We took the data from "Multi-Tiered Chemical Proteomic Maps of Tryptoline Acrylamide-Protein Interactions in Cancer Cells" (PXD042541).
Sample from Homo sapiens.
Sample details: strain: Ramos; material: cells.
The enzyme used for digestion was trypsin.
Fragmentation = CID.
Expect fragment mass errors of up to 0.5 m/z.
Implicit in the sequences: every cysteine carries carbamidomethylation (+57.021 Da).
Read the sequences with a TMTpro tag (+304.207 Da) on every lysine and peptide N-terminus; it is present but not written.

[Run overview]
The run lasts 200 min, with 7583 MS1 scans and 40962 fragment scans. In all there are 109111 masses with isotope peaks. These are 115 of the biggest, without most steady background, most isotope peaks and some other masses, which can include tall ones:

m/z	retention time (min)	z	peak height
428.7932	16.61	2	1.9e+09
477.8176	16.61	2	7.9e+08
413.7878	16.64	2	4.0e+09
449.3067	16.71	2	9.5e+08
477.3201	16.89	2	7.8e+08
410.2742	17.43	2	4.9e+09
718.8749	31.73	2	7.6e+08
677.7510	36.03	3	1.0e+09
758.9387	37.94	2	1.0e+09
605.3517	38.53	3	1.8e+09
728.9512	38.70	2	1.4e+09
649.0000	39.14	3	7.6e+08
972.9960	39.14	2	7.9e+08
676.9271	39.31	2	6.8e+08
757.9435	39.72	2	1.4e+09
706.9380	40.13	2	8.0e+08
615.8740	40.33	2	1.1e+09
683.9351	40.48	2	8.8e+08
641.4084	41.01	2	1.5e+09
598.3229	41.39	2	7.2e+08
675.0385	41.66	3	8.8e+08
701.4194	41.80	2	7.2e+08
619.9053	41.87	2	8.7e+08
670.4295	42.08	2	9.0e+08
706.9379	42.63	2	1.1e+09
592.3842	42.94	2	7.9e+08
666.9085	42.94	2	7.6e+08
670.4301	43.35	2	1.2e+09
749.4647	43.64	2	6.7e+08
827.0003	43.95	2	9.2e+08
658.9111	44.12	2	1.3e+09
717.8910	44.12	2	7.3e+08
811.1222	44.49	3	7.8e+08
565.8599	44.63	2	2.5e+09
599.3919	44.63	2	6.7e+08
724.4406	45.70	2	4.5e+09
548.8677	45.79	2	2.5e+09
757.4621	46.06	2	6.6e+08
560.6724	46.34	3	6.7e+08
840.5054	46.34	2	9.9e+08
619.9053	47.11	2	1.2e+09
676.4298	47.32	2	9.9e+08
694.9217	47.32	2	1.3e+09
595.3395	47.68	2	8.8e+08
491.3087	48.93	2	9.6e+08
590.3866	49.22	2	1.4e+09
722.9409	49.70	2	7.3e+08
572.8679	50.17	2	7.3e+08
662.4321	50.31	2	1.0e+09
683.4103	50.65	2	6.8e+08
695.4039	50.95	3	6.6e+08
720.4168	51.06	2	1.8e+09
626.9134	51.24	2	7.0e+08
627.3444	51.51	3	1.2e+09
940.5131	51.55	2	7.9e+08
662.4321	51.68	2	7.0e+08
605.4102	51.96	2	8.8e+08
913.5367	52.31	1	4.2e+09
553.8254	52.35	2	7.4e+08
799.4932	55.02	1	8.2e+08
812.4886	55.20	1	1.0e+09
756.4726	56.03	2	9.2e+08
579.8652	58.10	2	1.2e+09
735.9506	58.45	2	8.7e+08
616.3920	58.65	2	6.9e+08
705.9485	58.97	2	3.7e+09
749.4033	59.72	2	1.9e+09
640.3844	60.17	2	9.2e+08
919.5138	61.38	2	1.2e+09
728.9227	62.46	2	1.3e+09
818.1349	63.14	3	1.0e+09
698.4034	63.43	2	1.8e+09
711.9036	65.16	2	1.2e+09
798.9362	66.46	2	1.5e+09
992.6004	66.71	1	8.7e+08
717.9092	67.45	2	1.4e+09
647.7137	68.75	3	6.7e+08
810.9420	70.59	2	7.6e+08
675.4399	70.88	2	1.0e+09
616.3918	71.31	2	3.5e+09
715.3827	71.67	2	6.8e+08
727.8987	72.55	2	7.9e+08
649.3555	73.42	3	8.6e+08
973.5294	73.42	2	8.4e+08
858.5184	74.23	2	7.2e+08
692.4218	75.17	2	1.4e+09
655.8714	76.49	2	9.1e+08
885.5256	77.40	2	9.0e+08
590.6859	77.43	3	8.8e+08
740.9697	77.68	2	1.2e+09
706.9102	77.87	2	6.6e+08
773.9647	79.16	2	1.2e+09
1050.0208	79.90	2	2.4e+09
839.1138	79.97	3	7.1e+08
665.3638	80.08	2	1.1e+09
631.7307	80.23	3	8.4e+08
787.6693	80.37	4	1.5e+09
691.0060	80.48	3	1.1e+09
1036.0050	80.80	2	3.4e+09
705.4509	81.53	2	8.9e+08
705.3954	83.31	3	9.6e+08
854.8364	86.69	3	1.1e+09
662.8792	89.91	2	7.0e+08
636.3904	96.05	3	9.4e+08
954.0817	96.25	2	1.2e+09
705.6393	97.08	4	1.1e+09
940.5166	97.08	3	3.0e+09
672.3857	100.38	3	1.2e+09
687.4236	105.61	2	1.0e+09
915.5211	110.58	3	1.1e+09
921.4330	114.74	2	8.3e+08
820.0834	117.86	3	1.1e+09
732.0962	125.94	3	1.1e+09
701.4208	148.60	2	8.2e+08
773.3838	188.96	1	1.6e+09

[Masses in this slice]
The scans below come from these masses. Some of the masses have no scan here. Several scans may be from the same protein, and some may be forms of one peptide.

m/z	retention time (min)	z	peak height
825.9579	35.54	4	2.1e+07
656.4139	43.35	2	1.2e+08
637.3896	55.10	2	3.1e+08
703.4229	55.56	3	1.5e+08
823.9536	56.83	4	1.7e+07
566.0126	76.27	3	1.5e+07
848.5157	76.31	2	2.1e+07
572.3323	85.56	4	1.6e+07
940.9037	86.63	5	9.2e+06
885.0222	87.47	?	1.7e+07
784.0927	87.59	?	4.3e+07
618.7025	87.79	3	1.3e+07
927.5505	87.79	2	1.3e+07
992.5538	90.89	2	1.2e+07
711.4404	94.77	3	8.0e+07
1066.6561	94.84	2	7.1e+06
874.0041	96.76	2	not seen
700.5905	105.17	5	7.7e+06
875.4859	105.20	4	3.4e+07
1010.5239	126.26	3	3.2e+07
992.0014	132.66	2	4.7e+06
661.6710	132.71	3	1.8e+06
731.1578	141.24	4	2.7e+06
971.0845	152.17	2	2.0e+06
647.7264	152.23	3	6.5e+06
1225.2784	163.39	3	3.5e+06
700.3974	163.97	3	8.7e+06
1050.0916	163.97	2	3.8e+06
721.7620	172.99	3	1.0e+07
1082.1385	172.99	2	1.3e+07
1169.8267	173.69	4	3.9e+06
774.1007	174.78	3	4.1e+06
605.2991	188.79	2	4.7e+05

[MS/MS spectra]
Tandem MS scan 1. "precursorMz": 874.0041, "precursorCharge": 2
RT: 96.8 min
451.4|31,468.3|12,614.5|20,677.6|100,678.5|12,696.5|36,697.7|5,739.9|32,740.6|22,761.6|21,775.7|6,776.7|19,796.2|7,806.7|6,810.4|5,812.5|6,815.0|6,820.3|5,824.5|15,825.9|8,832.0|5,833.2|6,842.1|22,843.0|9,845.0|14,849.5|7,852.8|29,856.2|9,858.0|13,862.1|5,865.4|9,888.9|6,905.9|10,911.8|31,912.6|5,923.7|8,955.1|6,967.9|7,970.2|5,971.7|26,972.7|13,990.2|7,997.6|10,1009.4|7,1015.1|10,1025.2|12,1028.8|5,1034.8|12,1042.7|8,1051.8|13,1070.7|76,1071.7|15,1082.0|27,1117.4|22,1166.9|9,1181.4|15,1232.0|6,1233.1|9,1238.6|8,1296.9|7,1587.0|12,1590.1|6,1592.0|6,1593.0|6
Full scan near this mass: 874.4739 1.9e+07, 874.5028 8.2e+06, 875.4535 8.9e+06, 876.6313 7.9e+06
Ion assignments: {"451.4": "y1", "468.3": "b1", "677.6": "y3", "696.5": "b3", "697.7": "b3 M+1", "776.7": "y4", "806.7": "b4-H2O", "824.5": "b4", "865.4": "parent-H2O 2+", "923.7": "y5", "971.7": "b5", "972.7": "b5 M+1", "1034.8": "y6-NH3", "1042.7": "a6", "1051.8": "y6", "1070.7": "b6", "1071.7": "b6 M+1", "1166.9": "y7", "1296.9": "b8"}
Best hit: YLDQFVPEK
Confidence: very high
Alternative assignments: none in contention

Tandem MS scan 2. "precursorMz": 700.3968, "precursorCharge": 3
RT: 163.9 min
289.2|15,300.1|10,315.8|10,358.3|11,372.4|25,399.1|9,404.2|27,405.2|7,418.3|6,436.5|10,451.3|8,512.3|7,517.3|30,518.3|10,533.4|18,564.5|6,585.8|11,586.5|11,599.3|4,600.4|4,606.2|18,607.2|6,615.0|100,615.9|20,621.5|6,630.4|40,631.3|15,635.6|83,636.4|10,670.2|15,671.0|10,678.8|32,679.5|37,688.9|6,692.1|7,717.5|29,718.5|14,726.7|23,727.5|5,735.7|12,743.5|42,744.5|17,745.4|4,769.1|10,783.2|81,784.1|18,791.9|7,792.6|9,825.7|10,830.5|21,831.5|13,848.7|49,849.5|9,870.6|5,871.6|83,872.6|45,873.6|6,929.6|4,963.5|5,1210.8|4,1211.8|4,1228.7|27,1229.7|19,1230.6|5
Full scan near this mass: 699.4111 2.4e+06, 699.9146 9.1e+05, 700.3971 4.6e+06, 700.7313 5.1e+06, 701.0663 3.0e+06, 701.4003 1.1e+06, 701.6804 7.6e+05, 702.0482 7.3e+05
Ion assignments: {"289.2": "y2", "315.8": "y5 2+ or b3 2+", "404.2": "y3", "405.2": "y3 M+1", "418.3": "b1", "436.5": "b5 2+", "517.3": "y4", "518.3": "y4 M+1", "533.4": "b2", "585.8": "b8 2+", "615.0": "y11 2+", "630.4": "y5 or b3", "635.6": "b9 2+", "678.8": "y12 2+", "692.1": "b10 2+", "717.5": "y6", "718.5": "y6 M+1", "726.7": "b11-H2O 2+ or y13-H2O 2+", "735.7": "y13 2+ or b11 2+", "743.5": "b4", "744.5": "b4 M+1", "783.2": "b12-H2O 2+", "791.9": "b12 2+", "830.5": "y7", "831.5": "y7 M+1", "848.7": "b13 2+", "871.6": "b5", "872.6": "b5 M+1", "929.6": "y8", "1210.8": "y11-H2O", "1211.8": "y11-H2O M+1", "1228.7": "y11", "1229.7": "y11 M+1"}
Best hit: LDPIQPSDVLSLLDNR
Confidence: very high
Alternative assignments: none in contention

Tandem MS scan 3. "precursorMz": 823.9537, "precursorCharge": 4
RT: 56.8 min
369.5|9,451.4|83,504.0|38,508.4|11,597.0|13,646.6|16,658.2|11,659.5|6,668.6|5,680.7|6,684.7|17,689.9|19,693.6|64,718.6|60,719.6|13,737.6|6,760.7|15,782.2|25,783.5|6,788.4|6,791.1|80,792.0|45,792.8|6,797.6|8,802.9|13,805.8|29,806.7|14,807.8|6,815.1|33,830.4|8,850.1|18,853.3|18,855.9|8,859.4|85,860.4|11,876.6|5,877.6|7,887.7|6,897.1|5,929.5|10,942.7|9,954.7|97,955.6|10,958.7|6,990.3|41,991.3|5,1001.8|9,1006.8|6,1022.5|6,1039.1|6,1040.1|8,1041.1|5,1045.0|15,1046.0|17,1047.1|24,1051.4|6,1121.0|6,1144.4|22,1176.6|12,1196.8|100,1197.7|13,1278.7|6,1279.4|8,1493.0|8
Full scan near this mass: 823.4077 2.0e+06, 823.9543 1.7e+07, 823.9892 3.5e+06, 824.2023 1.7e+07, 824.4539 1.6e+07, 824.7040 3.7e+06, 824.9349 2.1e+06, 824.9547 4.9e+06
Ion assignments: {"369.5": "b1 2+", "451.4": "y1", "504.0": "b4 2+", "508.4": "y2", "597.0": "b6 2+", "646.6": "b7 2+", "658.2": "y9 2+", "689.9": "b8 2+", "693.6": "y10 2+", "718.6": "y4", "719.6": "y4 M+1", "737.6": "b1", "782.2": "b10 2+", "805.8": "y5", "830.4": "b18 3+", "859.4": "b19 3+", "897.1": "b12 2+", "929.5": "b21 3+", "942.7": "y6", "954.7": "b13 2+", "990.3": "b14 2+", "1001.8": "y16 2+", "1006.8": "b4", "1051.4": "y17 2+", "1144.4": "y19 2+", "1176.6": "b17 2+", "1278.7": "y22 2+"}
Best hit: KPGDGEVSPSTEDAPFQHSPLGK
Confidence: very high
Alternative assignments: none in contention

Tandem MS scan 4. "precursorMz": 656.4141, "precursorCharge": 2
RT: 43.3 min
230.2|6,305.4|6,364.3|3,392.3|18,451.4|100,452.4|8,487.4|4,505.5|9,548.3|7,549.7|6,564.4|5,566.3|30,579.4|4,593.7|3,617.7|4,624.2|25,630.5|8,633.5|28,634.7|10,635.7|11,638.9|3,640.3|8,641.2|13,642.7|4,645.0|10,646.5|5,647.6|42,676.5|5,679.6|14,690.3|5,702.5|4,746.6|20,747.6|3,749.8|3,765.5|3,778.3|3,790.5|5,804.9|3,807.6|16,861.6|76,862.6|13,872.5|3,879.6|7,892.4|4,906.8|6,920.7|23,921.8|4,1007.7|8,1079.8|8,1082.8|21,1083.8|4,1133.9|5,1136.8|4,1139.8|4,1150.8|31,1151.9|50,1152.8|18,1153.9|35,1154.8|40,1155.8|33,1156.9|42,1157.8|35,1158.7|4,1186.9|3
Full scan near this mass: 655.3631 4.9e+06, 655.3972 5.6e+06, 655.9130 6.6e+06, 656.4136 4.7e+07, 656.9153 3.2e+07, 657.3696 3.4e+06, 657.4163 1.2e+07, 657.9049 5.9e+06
Ion assignments: {"364.3": "a1", "392.3": "b1", "451.4": "y1", "452.4": "y1 M+1", "487.4": "b2-H2O", "505.5": "b2", "548.3": "y2", "635.7": "y3", "647.6": "parent-H2O 2+", "746.6": "b5-H2O", "747.6": "b5-H2O M+1", "790.5": "y5-NH3", "807.6": "y5", "861.6": "b6", "862.6": "b6 M+1", "920.7": "y6", "921.8": "y6 M+1"}
Best hit: SITASPK
Confidence: very low
Alternative assignments: none in contention

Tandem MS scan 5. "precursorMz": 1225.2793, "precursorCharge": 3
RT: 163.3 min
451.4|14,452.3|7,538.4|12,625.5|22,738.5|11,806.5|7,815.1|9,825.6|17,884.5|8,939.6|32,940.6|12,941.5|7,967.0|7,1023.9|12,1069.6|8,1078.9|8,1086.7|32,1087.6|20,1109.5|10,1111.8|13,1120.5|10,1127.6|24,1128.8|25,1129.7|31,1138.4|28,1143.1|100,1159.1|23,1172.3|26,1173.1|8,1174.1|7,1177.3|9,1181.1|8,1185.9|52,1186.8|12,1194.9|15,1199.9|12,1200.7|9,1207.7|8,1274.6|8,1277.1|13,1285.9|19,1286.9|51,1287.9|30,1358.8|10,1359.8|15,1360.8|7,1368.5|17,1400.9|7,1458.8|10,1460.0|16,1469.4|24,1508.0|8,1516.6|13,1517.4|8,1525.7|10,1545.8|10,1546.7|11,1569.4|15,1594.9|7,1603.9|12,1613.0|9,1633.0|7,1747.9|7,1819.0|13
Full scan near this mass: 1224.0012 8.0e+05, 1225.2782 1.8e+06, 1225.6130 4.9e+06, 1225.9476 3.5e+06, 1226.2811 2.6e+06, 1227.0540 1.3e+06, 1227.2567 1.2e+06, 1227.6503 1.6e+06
Ion assignments: {"451.4": "y1", "538.4": "y2", "625.5": "y3", "738.5": "y4", "815.1": "y12 2+", "825.6": "y5", "884.5": "b5", "939.6": "y6", "940.6": "y6 M+1", "967.0": "b17 2+", "1023.9": "b18 2+", "1069.6": "y7-NH3", "1086.7": "y7", "1127.6": "b8", "1138.4": "b20 2+", "1159.1": "y20 2+", "1185.9": "b21-H2O 2+", "1194.9": "b21 2+", "1199.9": "y8", "1200.7": "y8 M+1", "1207.7": "y21-H2O 2+", "1274.6": "y22 2+", "1285.9": "b23-H2O 2+", "1286.9": "y9", "1287.9": "y9 M+1", "1368.5": "b24 2+", "1458.8": "b11", "1525.7": "b27 2+", "1545.8": "b12", "1546.7": "y28 2+", "1633.0": "b13", "1747.9": "b14"}
Best hit: FMGDEGSVDDTSSDAGGIQTLSLFNSLSSK
Confidence: very high
Alternative assignments: none in contention

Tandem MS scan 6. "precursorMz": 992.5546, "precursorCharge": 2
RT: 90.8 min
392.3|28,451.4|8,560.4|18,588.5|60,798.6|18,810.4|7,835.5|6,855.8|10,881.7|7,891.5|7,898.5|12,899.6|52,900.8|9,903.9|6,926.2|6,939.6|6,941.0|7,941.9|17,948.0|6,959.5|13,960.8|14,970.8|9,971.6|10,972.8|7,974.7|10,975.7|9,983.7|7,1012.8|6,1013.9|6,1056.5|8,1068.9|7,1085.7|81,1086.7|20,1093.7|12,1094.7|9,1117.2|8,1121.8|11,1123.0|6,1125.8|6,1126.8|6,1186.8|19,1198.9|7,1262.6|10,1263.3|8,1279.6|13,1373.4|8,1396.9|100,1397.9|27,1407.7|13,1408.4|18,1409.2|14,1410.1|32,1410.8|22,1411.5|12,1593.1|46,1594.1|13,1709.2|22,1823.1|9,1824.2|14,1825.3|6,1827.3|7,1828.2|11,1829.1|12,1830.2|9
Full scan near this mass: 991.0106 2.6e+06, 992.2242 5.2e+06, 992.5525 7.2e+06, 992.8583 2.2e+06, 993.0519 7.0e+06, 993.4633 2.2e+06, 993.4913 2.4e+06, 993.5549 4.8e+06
Ion assignments: {"392.3": "b1", "560.4": "a3", "588.5": "b3", "798.6": "b5", "881.7": "b6-H2O", "891.5": "y8", "899.6": "b6", "900.8": "b6 M+1", "971.6": "y9-NH3", "972.8": "y9-NH3 M+1", "983.7": "parent-H2O 2+", "1085.7": "y10", "1086.7": "y10 M+1", "1093.7": "b8", "1094.7": "b8 M+1", "1186.8": "y11", "1396.9": "y13", "1397.9": "y13 M+1", "1410.1": "b11", "1593.1": "y15", "1709.2": "b14"}
Best hit: SPVPLTPPGCVALDTR
Confidence: very high
Alternative assignments: none in contention

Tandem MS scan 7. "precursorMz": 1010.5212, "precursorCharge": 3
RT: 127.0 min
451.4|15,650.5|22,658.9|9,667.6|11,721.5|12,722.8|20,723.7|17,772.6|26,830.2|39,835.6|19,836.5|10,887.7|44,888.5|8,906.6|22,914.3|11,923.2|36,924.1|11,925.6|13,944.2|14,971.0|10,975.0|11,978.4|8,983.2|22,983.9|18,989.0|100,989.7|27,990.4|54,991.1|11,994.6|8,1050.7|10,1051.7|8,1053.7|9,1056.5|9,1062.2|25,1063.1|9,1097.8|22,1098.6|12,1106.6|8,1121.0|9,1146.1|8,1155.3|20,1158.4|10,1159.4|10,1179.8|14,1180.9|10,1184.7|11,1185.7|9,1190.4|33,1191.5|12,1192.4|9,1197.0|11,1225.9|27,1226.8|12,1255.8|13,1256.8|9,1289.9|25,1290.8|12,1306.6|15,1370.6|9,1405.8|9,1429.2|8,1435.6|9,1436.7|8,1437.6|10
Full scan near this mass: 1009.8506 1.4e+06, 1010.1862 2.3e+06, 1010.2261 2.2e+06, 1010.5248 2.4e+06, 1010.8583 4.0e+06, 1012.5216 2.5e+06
Ion assignments: none
Best hit: no peptide assigned

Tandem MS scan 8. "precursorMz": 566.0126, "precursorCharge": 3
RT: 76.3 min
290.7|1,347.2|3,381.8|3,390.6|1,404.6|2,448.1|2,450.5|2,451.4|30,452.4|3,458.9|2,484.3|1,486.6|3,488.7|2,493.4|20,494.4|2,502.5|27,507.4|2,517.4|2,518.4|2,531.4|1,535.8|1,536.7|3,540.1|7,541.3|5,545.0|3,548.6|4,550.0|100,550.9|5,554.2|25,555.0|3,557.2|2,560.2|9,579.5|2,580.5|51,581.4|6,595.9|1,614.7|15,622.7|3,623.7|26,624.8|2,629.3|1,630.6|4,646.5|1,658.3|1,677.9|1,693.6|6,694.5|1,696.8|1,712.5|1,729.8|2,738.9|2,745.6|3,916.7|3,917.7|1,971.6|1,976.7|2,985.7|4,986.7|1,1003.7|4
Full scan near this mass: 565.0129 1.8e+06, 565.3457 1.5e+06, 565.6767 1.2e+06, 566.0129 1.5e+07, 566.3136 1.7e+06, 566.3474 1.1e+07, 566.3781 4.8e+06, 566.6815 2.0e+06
Ion assignments: {"347.2": "y3 2+", "451.4": "y1", "452.4": "y1 M+1", "458.9": "b6 2+", "493.4": "b7-H2O 2+", "502.5": "b7 2+", "550.0": "b8-H2O 2+", "560.2": "parent-H2O 3+", "580.5": "y2", "614.7": "b9-H2O 2+", "623.7": "b9 2+", "630.6": "b3", "693.6": "y3", "694.5": "y3 M+1", "745.6": "b4", "916.7": "b6", "917.7": "b6 M+1", "985.7": "b7-H2O", "986.7": "b7-H2O M+1", "1003.7": "b7"}
Best hit: VILDGNSLEK
Confidence: very high
Alternative assignments: none in contention

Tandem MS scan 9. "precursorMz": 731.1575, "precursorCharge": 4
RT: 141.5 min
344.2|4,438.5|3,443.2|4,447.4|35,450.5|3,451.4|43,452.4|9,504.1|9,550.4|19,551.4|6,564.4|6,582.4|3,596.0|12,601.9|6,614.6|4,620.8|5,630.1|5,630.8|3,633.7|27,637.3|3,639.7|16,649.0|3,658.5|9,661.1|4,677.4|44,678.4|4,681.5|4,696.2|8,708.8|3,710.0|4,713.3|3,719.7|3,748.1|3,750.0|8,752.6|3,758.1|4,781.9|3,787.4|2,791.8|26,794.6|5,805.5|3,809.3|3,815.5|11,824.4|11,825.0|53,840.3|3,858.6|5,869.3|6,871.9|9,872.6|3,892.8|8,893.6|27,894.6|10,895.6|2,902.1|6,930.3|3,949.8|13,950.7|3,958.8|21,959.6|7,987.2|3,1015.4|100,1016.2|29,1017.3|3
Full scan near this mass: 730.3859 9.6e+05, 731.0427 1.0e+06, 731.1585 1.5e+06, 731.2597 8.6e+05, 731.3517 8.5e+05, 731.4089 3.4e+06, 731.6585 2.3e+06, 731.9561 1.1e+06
Ion assignments: {"447.4": "y5 2+", "451.4": "y1", "452.4": "y1 M+1", "504.1": "y6 2+", "550.4": "y2", "551.4": "y2 M+1", "681.5": "y3", "794.6": "b11 2+", "858.6": "b12 2+", "893.6": "y5", "894.6": "y5 M+1", "902.1": "b13 2+", "949.8": "b14-H2O 2+", "958.8": "b14 2+", "1015.4": "b15 2+"}
Best hit: VLEEAEAQHLYQSILPDMVK
Confidence: very high
Alternative assignments: none in contention

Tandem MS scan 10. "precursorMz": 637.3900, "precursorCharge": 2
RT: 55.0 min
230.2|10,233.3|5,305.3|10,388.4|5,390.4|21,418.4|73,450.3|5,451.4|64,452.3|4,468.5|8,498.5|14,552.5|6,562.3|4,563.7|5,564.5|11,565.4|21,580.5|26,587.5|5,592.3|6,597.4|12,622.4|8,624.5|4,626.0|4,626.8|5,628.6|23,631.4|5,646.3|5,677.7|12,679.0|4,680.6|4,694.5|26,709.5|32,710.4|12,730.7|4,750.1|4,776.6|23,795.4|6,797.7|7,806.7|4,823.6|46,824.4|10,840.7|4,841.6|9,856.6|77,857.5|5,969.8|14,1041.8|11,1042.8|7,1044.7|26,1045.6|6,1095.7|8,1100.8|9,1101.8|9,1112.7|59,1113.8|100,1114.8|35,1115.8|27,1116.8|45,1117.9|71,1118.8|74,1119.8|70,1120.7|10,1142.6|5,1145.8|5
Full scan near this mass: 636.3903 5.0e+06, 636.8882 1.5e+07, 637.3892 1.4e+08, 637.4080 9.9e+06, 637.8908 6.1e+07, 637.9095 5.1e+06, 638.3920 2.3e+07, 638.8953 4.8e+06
Ion assignments: none
Best hit: no confident match

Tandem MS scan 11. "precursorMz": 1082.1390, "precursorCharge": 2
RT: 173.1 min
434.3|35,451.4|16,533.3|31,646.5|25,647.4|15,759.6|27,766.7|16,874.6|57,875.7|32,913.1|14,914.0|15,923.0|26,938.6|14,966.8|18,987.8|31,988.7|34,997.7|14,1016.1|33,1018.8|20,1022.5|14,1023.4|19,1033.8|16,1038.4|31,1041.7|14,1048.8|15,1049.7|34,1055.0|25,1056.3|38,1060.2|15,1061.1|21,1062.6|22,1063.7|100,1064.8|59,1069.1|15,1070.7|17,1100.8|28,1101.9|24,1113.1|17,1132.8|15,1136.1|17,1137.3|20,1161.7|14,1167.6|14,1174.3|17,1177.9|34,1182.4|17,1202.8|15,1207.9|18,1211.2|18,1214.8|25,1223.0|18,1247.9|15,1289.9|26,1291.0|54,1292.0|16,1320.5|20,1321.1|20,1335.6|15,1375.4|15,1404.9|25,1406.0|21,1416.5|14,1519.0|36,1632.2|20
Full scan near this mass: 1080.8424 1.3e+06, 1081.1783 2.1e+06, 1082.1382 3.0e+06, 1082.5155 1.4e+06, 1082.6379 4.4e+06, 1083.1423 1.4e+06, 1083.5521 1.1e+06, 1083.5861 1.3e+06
Ion assignments: {"434.3": "b1", "533.3": "b2", "646.5": "b3", "759.6": "b4", "874.6": "b5", "875.7": "b5 M+1", "966.8": "y8", "987.8": "b6", "1063.7": "y9", "1064.8": "y9 M+1", "1100.8": "b7", "1101.9": "b7 M+1", "1289.9": "y11", "1404.9": "y12", "1406.0": "y12 M+1"}
Best hit: EVILDLIPYESIVVTR
Confidence: very high
Alternative assignments: none in contention

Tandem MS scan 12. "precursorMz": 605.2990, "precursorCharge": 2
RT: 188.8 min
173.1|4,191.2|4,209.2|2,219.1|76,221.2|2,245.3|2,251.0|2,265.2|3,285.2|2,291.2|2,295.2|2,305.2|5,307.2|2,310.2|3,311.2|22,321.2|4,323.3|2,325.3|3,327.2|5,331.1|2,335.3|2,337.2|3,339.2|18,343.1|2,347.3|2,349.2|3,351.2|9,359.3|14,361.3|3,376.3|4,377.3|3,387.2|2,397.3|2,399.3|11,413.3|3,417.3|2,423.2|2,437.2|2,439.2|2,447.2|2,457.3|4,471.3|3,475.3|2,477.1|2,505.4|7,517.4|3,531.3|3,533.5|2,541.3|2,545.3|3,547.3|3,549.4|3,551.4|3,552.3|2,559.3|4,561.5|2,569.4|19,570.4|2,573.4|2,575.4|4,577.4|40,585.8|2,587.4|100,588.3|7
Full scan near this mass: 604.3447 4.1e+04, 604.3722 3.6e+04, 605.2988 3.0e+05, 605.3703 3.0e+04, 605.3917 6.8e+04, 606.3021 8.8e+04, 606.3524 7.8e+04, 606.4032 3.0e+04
Ion assignments: none
Best hit: unidentified

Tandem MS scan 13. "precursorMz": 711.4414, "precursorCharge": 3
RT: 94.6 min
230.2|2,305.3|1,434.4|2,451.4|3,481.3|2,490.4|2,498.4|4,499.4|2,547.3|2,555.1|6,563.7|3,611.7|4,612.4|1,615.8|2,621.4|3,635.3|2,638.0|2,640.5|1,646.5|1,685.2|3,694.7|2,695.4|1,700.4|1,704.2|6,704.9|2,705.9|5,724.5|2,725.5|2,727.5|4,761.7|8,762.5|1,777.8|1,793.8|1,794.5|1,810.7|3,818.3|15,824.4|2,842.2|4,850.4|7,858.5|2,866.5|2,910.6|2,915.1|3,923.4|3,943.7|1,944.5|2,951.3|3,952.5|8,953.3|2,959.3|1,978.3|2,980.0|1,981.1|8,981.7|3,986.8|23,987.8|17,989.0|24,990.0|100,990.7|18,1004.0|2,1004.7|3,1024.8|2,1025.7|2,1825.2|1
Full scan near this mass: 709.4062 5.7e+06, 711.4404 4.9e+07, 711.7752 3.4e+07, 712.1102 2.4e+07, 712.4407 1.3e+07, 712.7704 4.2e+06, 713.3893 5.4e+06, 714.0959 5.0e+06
Ion assignments: {"434.4": "b1", "481.3": "y4-NH3", "490.4": "b3 2+", "498.4": "y4", "547.3": "b2", "555.1": "b4 2+", "724.5": "y6", "761.7": "b8 2+", "818.3": "b9 2+", "850.4": "y12 2+", "910.6": "y8", "923.4": "b11 2+", "1024.8": "y9"}
Best hit: ELKENGELLPILR
Confidence: very high
Alternative assignments: none in contention

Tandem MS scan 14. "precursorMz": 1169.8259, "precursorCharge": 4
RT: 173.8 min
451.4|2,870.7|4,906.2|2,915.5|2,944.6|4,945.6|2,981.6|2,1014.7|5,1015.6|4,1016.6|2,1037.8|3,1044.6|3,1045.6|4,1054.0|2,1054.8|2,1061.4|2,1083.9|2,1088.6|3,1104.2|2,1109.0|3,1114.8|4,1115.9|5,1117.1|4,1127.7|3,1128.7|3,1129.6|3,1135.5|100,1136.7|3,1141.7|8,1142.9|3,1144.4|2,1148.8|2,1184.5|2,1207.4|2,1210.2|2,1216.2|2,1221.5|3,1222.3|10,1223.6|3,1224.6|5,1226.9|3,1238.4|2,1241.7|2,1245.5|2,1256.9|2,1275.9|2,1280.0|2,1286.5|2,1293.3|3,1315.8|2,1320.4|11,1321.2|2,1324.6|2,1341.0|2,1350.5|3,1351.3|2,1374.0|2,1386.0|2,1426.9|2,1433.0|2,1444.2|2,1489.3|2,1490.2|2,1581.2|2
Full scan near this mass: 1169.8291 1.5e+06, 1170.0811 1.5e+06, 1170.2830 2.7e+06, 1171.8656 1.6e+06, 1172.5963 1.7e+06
Ion assignments: none
Best hit: none found

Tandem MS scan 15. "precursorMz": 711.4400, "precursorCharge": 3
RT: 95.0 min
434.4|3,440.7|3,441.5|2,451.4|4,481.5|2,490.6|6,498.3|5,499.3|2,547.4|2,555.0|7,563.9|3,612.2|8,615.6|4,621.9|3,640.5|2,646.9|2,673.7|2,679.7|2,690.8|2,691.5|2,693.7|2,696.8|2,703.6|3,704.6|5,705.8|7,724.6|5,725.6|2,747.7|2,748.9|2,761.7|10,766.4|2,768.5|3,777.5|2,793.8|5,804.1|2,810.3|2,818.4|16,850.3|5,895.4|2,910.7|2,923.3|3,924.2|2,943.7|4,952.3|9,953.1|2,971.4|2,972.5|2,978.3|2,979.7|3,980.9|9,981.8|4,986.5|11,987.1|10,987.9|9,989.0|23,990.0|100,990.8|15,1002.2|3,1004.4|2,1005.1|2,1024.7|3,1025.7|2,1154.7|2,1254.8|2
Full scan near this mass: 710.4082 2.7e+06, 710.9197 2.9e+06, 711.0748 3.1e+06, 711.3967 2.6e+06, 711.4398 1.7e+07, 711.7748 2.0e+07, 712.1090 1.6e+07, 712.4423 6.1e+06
Same precursor as scan 13 and at about the same time. Shared peaks include that scan's b8 2+, b9 2+, b11 2+, y4, y6, y8, y9 and y12 2+.
Ion assignments: {"434.4": "b1", "498.3": "y4", "499.3": "y4 M+1", "547.4": "b2", "555.0": "b4 2+", "612.2": "b5 2+", "640.5": "b6 2+", "724.6": "y6", "725.6": "y6 M+1", "761.7": "b8 2+", "818.4": "b9 2+", "850.3": "y12 2+", "910.7": "y8", "923.3": "b11 2+", "1024.7": "y9", "1025.7": "y9 M+1"}
Best hit: ELKENGELLPILR
Confidence: very high
Alternative assignments: none in contention

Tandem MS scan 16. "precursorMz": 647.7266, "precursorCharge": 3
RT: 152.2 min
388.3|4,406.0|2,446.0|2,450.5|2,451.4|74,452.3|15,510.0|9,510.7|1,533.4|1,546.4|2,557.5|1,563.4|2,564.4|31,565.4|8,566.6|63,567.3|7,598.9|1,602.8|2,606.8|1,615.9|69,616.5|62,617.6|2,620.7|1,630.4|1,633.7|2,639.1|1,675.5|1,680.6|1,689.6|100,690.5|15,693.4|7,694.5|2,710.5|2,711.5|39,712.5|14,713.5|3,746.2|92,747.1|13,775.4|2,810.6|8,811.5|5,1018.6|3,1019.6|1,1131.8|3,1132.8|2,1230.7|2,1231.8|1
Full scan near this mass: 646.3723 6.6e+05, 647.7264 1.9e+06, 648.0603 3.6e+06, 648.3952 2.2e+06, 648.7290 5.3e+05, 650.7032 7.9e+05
Ion assignments: {"388.3": "b4 2+", "451.4": "y1", "452.3": "y1 M+1", "510.0": "b6 2+", "564.4": "y2", "565.4": "y2 M+1", "566.6": "b7 2+", "615.9": "b8 2+", "689.6": "b9 2+", "693.4": "y3-H2O", "694.5": "y3-H2O M+1", "711.5": "y3", "712.5": "y3 M+1", "746.2": "b10 2+", "810.6": "y4", "811.5": "y4 M+1", "1018.6": "b6", "1019.6": "b6 M+1", "1131.8": "b7", "1132.8": "b7 M+1", "1230.7": "b8", "1231.8": "b8 M+1"}
Best hit: LDIEDQLVFLK
Confidence: very high
Alternative assignments: none in contention

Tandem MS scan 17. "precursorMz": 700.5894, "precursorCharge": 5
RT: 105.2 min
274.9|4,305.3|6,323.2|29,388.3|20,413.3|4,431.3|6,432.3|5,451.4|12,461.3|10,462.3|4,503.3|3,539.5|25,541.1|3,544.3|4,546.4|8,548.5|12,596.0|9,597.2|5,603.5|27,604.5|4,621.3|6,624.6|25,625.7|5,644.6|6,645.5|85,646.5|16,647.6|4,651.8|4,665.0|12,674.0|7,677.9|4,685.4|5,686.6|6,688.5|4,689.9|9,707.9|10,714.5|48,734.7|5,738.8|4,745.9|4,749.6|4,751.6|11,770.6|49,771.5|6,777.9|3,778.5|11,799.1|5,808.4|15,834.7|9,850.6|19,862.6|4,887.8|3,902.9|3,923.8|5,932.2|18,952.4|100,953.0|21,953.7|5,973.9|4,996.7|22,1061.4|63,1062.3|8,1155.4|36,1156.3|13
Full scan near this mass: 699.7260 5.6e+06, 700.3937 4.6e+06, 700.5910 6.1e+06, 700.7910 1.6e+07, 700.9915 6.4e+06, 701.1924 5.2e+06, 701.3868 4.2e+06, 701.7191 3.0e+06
Ion assignments: {"274.9": "y2 2+", "323.2": "y3 2+", "451.4": "y1", "503.3": "b2-H2O", "539.5": "y4 2+", "548.5": "y2", "596.0": "y5 2+", "624.6": "y6 2+", "645.5": "y3", "646.5": "y3 M+1", "749.6": "b4", "834.7": "a5", "850.6": "b12 2+", "862.6": "b5", "932.2": "b13 2+", "952.4": "b19 3+", "996.7": "b14 2+", "1061.4": "b15 2+", "1155.4": "b17 2+"}
Best hit: ESVELPLTHPEYYEEMGIKPPK
Confidence: very high
Alternative assignments: none in contention

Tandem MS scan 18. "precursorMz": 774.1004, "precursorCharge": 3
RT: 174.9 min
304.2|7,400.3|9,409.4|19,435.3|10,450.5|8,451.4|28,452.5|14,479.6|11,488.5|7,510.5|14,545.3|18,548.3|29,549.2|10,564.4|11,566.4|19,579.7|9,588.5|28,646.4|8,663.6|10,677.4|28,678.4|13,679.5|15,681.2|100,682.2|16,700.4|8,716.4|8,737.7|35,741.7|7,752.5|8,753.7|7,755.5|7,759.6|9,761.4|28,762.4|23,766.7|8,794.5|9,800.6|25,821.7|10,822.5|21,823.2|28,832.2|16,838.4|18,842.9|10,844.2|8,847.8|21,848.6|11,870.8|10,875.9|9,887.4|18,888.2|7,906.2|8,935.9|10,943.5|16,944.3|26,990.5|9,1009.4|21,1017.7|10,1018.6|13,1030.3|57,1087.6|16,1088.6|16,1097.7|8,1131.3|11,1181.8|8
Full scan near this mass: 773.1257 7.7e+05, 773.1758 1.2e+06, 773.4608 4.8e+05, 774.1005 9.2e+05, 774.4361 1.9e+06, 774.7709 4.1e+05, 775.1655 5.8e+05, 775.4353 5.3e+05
Ion assignments: {"304.2": "y2", "435.3": "y3", "488.5": "b6 2+", "548.3": "y4", "549.2": "y4 M+1", "646.4": "b3", "677.4": "y5", "678.4": "y5 M+1", "681.2": "b10 2+", "737.7": "b11 2+", "741.7": "b4-H2O", "759.6": "b4", "822.5": "b13 2+", "838.4": "y15 2+", "887.4": "b14 2+ or y16 2+", "944.3": "y17 2+", "1009.4": "b16 2+", "1017.7": "y9"}
Best hit: ELVLSELSQGLAVELMER
Confidence: very high
Alternative assignments: none in contention

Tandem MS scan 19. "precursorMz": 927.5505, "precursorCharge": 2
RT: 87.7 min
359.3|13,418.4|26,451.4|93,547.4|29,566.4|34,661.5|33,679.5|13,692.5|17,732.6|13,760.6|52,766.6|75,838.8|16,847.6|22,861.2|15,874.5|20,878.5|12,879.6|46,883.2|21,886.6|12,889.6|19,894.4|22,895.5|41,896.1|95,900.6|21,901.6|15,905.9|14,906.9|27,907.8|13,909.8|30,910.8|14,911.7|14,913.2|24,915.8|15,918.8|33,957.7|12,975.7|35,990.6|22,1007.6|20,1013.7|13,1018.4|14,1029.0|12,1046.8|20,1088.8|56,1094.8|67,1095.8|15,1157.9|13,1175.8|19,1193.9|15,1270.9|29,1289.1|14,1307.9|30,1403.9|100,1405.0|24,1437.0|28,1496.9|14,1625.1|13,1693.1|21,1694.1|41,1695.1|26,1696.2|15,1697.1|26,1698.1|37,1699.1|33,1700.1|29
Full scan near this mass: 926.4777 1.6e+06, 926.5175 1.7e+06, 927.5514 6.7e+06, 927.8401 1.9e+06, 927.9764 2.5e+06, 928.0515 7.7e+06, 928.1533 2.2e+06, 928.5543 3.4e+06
Ion assignments: {"418.4": "b1", "451.4": "y1", "547.4": "b2", "566.4": "y2", "661.5": "b3", "679.5": "y3", "732.6": "a4", "760.6": "b4", "766.6": "y4", "847.6": "b5", "879.6": "y5", "918.8": "parent-H2O 2+", "957.7": "b6-H2O", "975.7": "b6", "990.6": "y6-NH3", "1007.6": "y6", "1088.8": "b7", "1094.8": "y7", "1095.8": "y7 M+1", "1175.8": "b8 or y8-H2O", "1193.9": "y8", "1270.9": "b9-H2O", "1307.9": "y9", "1403.9": "b10", "1405.0": "b10 M+1", "1437.0": "y10"}
Best hit: LENVSQLSLDK
Confidence: very high
Alternative assignments: none in contention

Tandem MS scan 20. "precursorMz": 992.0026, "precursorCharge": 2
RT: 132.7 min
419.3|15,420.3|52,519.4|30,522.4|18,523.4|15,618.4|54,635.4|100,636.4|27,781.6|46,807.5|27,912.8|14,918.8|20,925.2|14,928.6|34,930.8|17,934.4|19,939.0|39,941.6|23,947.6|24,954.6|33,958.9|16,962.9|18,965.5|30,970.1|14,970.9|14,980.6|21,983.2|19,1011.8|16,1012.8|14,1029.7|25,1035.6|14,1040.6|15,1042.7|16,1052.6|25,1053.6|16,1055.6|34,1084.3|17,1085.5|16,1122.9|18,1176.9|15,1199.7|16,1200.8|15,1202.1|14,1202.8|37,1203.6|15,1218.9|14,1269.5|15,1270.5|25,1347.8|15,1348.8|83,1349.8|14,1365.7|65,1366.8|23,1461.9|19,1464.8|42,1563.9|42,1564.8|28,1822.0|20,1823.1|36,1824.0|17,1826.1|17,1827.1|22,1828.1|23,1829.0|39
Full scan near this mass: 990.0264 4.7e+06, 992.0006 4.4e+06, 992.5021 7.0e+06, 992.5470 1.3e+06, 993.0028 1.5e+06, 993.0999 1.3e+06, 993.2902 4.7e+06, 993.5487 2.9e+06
Ion assignments: {"419.3": "y3", "420.3": "b1", "519.4": "b2", "618.4": "b3", "635.4": "y5", "636.4": "y5 M+1", "781.6": "b4", "807.5": "y7", "928.6": "b5", "954.6": "y8", "983.2": "parent-H2O 2+", "1011.8": "b6-H2O", "1029.7": "b6", "1055.6": "y9", "1176.9": "b7", "1202.8": "y10", "1203.6": "y10 M+1", "1348.8": "b9", "1349.8": "b9 M+1", "1365.7": "y11", "1366.8": "y11 M+1", "1464.8": "y12", "1563.9": "y13"}
Best hit: DVVYFTFGDSELMR
Confidence: very high
Alternative assignments: none in contention

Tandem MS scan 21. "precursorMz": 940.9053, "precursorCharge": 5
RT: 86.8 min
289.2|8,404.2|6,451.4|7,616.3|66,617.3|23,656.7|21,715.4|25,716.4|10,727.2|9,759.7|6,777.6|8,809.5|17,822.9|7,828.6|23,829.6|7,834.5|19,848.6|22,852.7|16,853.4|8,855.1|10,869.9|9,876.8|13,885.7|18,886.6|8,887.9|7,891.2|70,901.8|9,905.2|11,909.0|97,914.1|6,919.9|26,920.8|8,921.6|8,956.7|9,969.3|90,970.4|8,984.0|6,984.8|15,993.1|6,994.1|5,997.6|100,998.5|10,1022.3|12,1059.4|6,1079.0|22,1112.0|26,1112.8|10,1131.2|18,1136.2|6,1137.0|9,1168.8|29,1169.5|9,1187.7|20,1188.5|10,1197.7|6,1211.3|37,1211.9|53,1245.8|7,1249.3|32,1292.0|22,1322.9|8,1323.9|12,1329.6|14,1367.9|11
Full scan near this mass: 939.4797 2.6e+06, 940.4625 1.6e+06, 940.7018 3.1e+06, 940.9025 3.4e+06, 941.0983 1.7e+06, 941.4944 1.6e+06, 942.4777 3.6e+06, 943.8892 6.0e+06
Ion assignments: {"289.2": "y2", "404.2": "y3", "616.3": "y5", "617.3": "y5 M+1", "715.4": "y6", "716.4": "y6 M+1", "828.6": "y7", "829.6": "y7 M+1", "852.7": "b2", "956.7": "y8", "997.6": "y30 3+", "1079.0": "b23 3+", "1112.0": "b24 3+", "1168.8": "b26 3+", "1187.7": "b27 3+", "1197.7": "y11", "1211.3": "b28 3+", "1367.9": "y13"}
Best hit: KDDKPTLGAGAPDCSEVGEGHAQVGLGALQLVPDDNR at M+1
Confidence: very high
Alternative assignments: none in contention

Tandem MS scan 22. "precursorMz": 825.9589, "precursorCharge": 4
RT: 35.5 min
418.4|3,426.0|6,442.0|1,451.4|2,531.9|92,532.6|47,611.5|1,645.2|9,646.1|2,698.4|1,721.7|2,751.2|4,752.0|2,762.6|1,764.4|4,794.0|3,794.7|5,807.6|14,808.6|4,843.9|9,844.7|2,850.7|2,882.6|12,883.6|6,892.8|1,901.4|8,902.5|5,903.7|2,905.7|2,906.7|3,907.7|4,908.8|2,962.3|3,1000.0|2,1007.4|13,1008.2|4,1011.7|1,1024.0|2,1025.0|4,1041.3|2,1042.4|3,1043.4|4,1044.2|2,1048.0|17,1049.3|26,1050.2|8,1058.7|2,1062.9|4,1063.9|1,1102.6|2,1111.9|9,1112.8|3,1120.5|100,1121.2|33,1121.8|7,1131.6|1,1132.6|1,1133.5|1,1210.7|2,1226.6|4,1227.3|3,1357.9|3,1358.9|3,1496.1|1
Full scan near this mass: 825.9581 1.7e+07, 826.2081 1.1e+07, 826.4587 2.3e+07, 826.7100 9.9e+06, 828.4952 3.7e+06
Ion assignments: {"418.4": "b1", "426.0": "b2 2+", "531.9": "b4 2+", "645.2": "b6 2+", "751.2": "b8 2+", "807.6": "b13 3+", "843.9": "y9 2+", "882.6": "y5", "883.6": "y5 M+1", "1007.4": "y12 2+", "1111.9": "y14-NH3 2+", "1120.5": "y14 2+", "1357.9": "a7"}
Best hit: LKPDPEPDDKNQEPSSCK
Confidence: very high
Alternative assignments: none in contention

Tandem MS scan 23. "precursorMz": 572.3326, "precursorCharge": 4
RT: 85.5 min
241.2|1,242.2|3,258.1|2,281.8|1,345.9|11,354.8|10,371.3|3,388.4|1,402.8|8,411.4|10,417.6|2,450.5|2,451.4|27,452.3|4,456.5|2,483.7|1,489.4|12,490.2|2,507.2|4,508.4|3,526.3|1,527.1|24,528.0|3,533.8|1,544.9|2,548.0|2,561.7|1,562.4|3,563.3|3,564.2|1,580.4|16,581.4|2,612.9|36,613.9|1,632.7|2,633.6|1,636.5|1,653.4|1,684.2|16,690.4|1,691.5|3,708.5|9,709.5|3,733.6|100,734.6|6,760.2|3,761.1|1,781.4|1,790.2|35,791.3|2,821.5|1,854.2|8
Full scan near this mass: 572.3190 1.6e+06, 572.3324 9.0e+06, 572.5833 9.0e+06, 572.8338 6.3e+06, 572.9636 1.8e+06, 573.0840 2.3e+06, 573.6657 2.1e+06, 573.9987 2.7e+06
Ion assignments: {"451.4": "y1", "452.3": "y1 M+1", "562.4": "y2-H2O", "563.3": "y2-NH3", "564.2": "y2-NH3 M+1", "580.4": "y2", "581.4": "y2 M+1", "691.5": "y3-H2O", "854.2": "b9 2+"}
Best hit: NQEQMKPLEEK
Confidence: moderate
Alternative assignments: none in contention

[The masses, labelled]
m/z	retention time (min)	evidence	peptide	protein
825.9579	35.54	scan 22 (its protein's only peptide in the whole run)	LKPDPEPDDKNQEPSSCK	PSME3IP1 (rests on one peptide)
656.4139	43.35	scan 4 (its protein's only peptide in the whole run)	SITASPK (only a guess)	GP6, if the peptide is right (rests on one peptide)
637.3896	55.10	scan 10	unknown	-
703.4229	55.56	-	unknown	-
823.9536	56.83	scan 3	KPGDGEVSPSTEDAPFQHSPLGK	MCM3AP
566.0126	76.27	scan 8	VILDGNSLEK	PTGR2
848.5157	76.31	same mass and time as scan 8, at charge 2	VILDGNSLEK	PTGR2
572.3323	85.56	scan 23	NQEQMKPLEEK (uncertain)	PSMC1, if the peptide is right
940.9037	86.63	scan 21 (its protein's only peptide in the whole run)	KDDKPTLGAGAPDCSEVGEGHAQVGLGALQLVPDDNR at M+1	TRANK1 (rests on one peptide)
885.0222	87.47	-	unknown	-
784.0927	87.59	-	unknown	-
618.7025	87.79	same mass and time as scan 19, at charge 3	LENVSQLSLDK	PARG
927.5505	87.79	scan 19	LENVSQLSLDK	PARG
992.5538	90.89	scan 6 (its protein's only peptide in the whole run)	SPVPLTPPGCVALDTR	MPV17L2 (rests on one peptide)
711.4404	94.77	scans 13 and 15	ELKENGELLPILR	GLRX3
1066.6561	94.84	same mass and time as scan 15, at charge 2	ELKENGELLPILR	GLRX3
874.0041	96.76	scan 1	YLDQFVPEK	PARG
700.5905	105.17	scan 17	ESVELPLTHPEYYEEMGIKPPK	PSMC1
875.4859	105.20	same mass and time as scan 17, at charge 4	ESVELPLTHPEYYEEMGIKPPK	PSMC1
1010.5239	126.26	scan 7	unknown	-
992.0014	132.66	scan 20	DVVYFTFGDSELMR	PARG
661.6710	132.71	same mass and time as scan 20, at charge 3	DVVYFTFGDSELMR	PARG
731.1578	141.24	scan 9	VLEEAEAQHLYQSILPDMVK	PARG
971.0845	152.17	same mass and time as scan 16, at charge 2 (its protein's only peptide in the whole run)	LDIEDQLVFLK	TRANK1 (rests on one peptide)
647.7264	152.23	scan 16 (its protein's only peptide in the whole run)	LDIEDQLVFLK	TRANK1 (rests on one peptide)
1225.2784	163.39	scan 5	FMGDEGSVDDTSSDAGGIQTLSLFNSLSSK	MCM3AP
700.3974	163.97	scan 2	LDPIQPSDVLSLLDNR	QSOX2
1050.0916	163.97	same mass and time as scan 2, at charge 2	LDPIQPSDVLSLLDNR	QSOX2
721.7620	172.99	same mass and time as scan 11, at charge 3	EVILDLIPYESIVVTR	QSOX2
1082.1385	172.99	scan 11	EVILDLIPYESIVVTR	QSOX2
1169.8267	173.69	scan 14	unknown	-
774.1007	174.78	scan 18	ELVLSELSQGLAVELMER	MCM3AP
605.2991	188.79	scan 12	unknown	-

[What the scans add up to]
- Scans 1, 9, 19 and 20: 4 peptides of Poly(ADP-ribose) glycohydrolase (PARG, Q86W56). These scans cover residues 126-136, 580-599, 832-840 and 896-909 of its 976 residues.
- Scans 2 and 11: 2 peptides of Sulfhydryl oxidase 2 (QSOX2, Q6ZRP7). These scans cover residues 191-206 and 225-240 of its 698 residues.
- Scans 3, 5 and 18: 3 peptides of Germinal-center associated nuclear protein (MCM3AP, O60318). These scans cover residues 520-542, 1162-1179 and 1389-1418 of its 1980 residues.
- Scans 16 and 21: 2 peptides of TPR and ankyrin repeat-containing protein 1 (TRANK1, O15050). These scans cover residues 726-762 and 1890-1900 of its 2925 residues.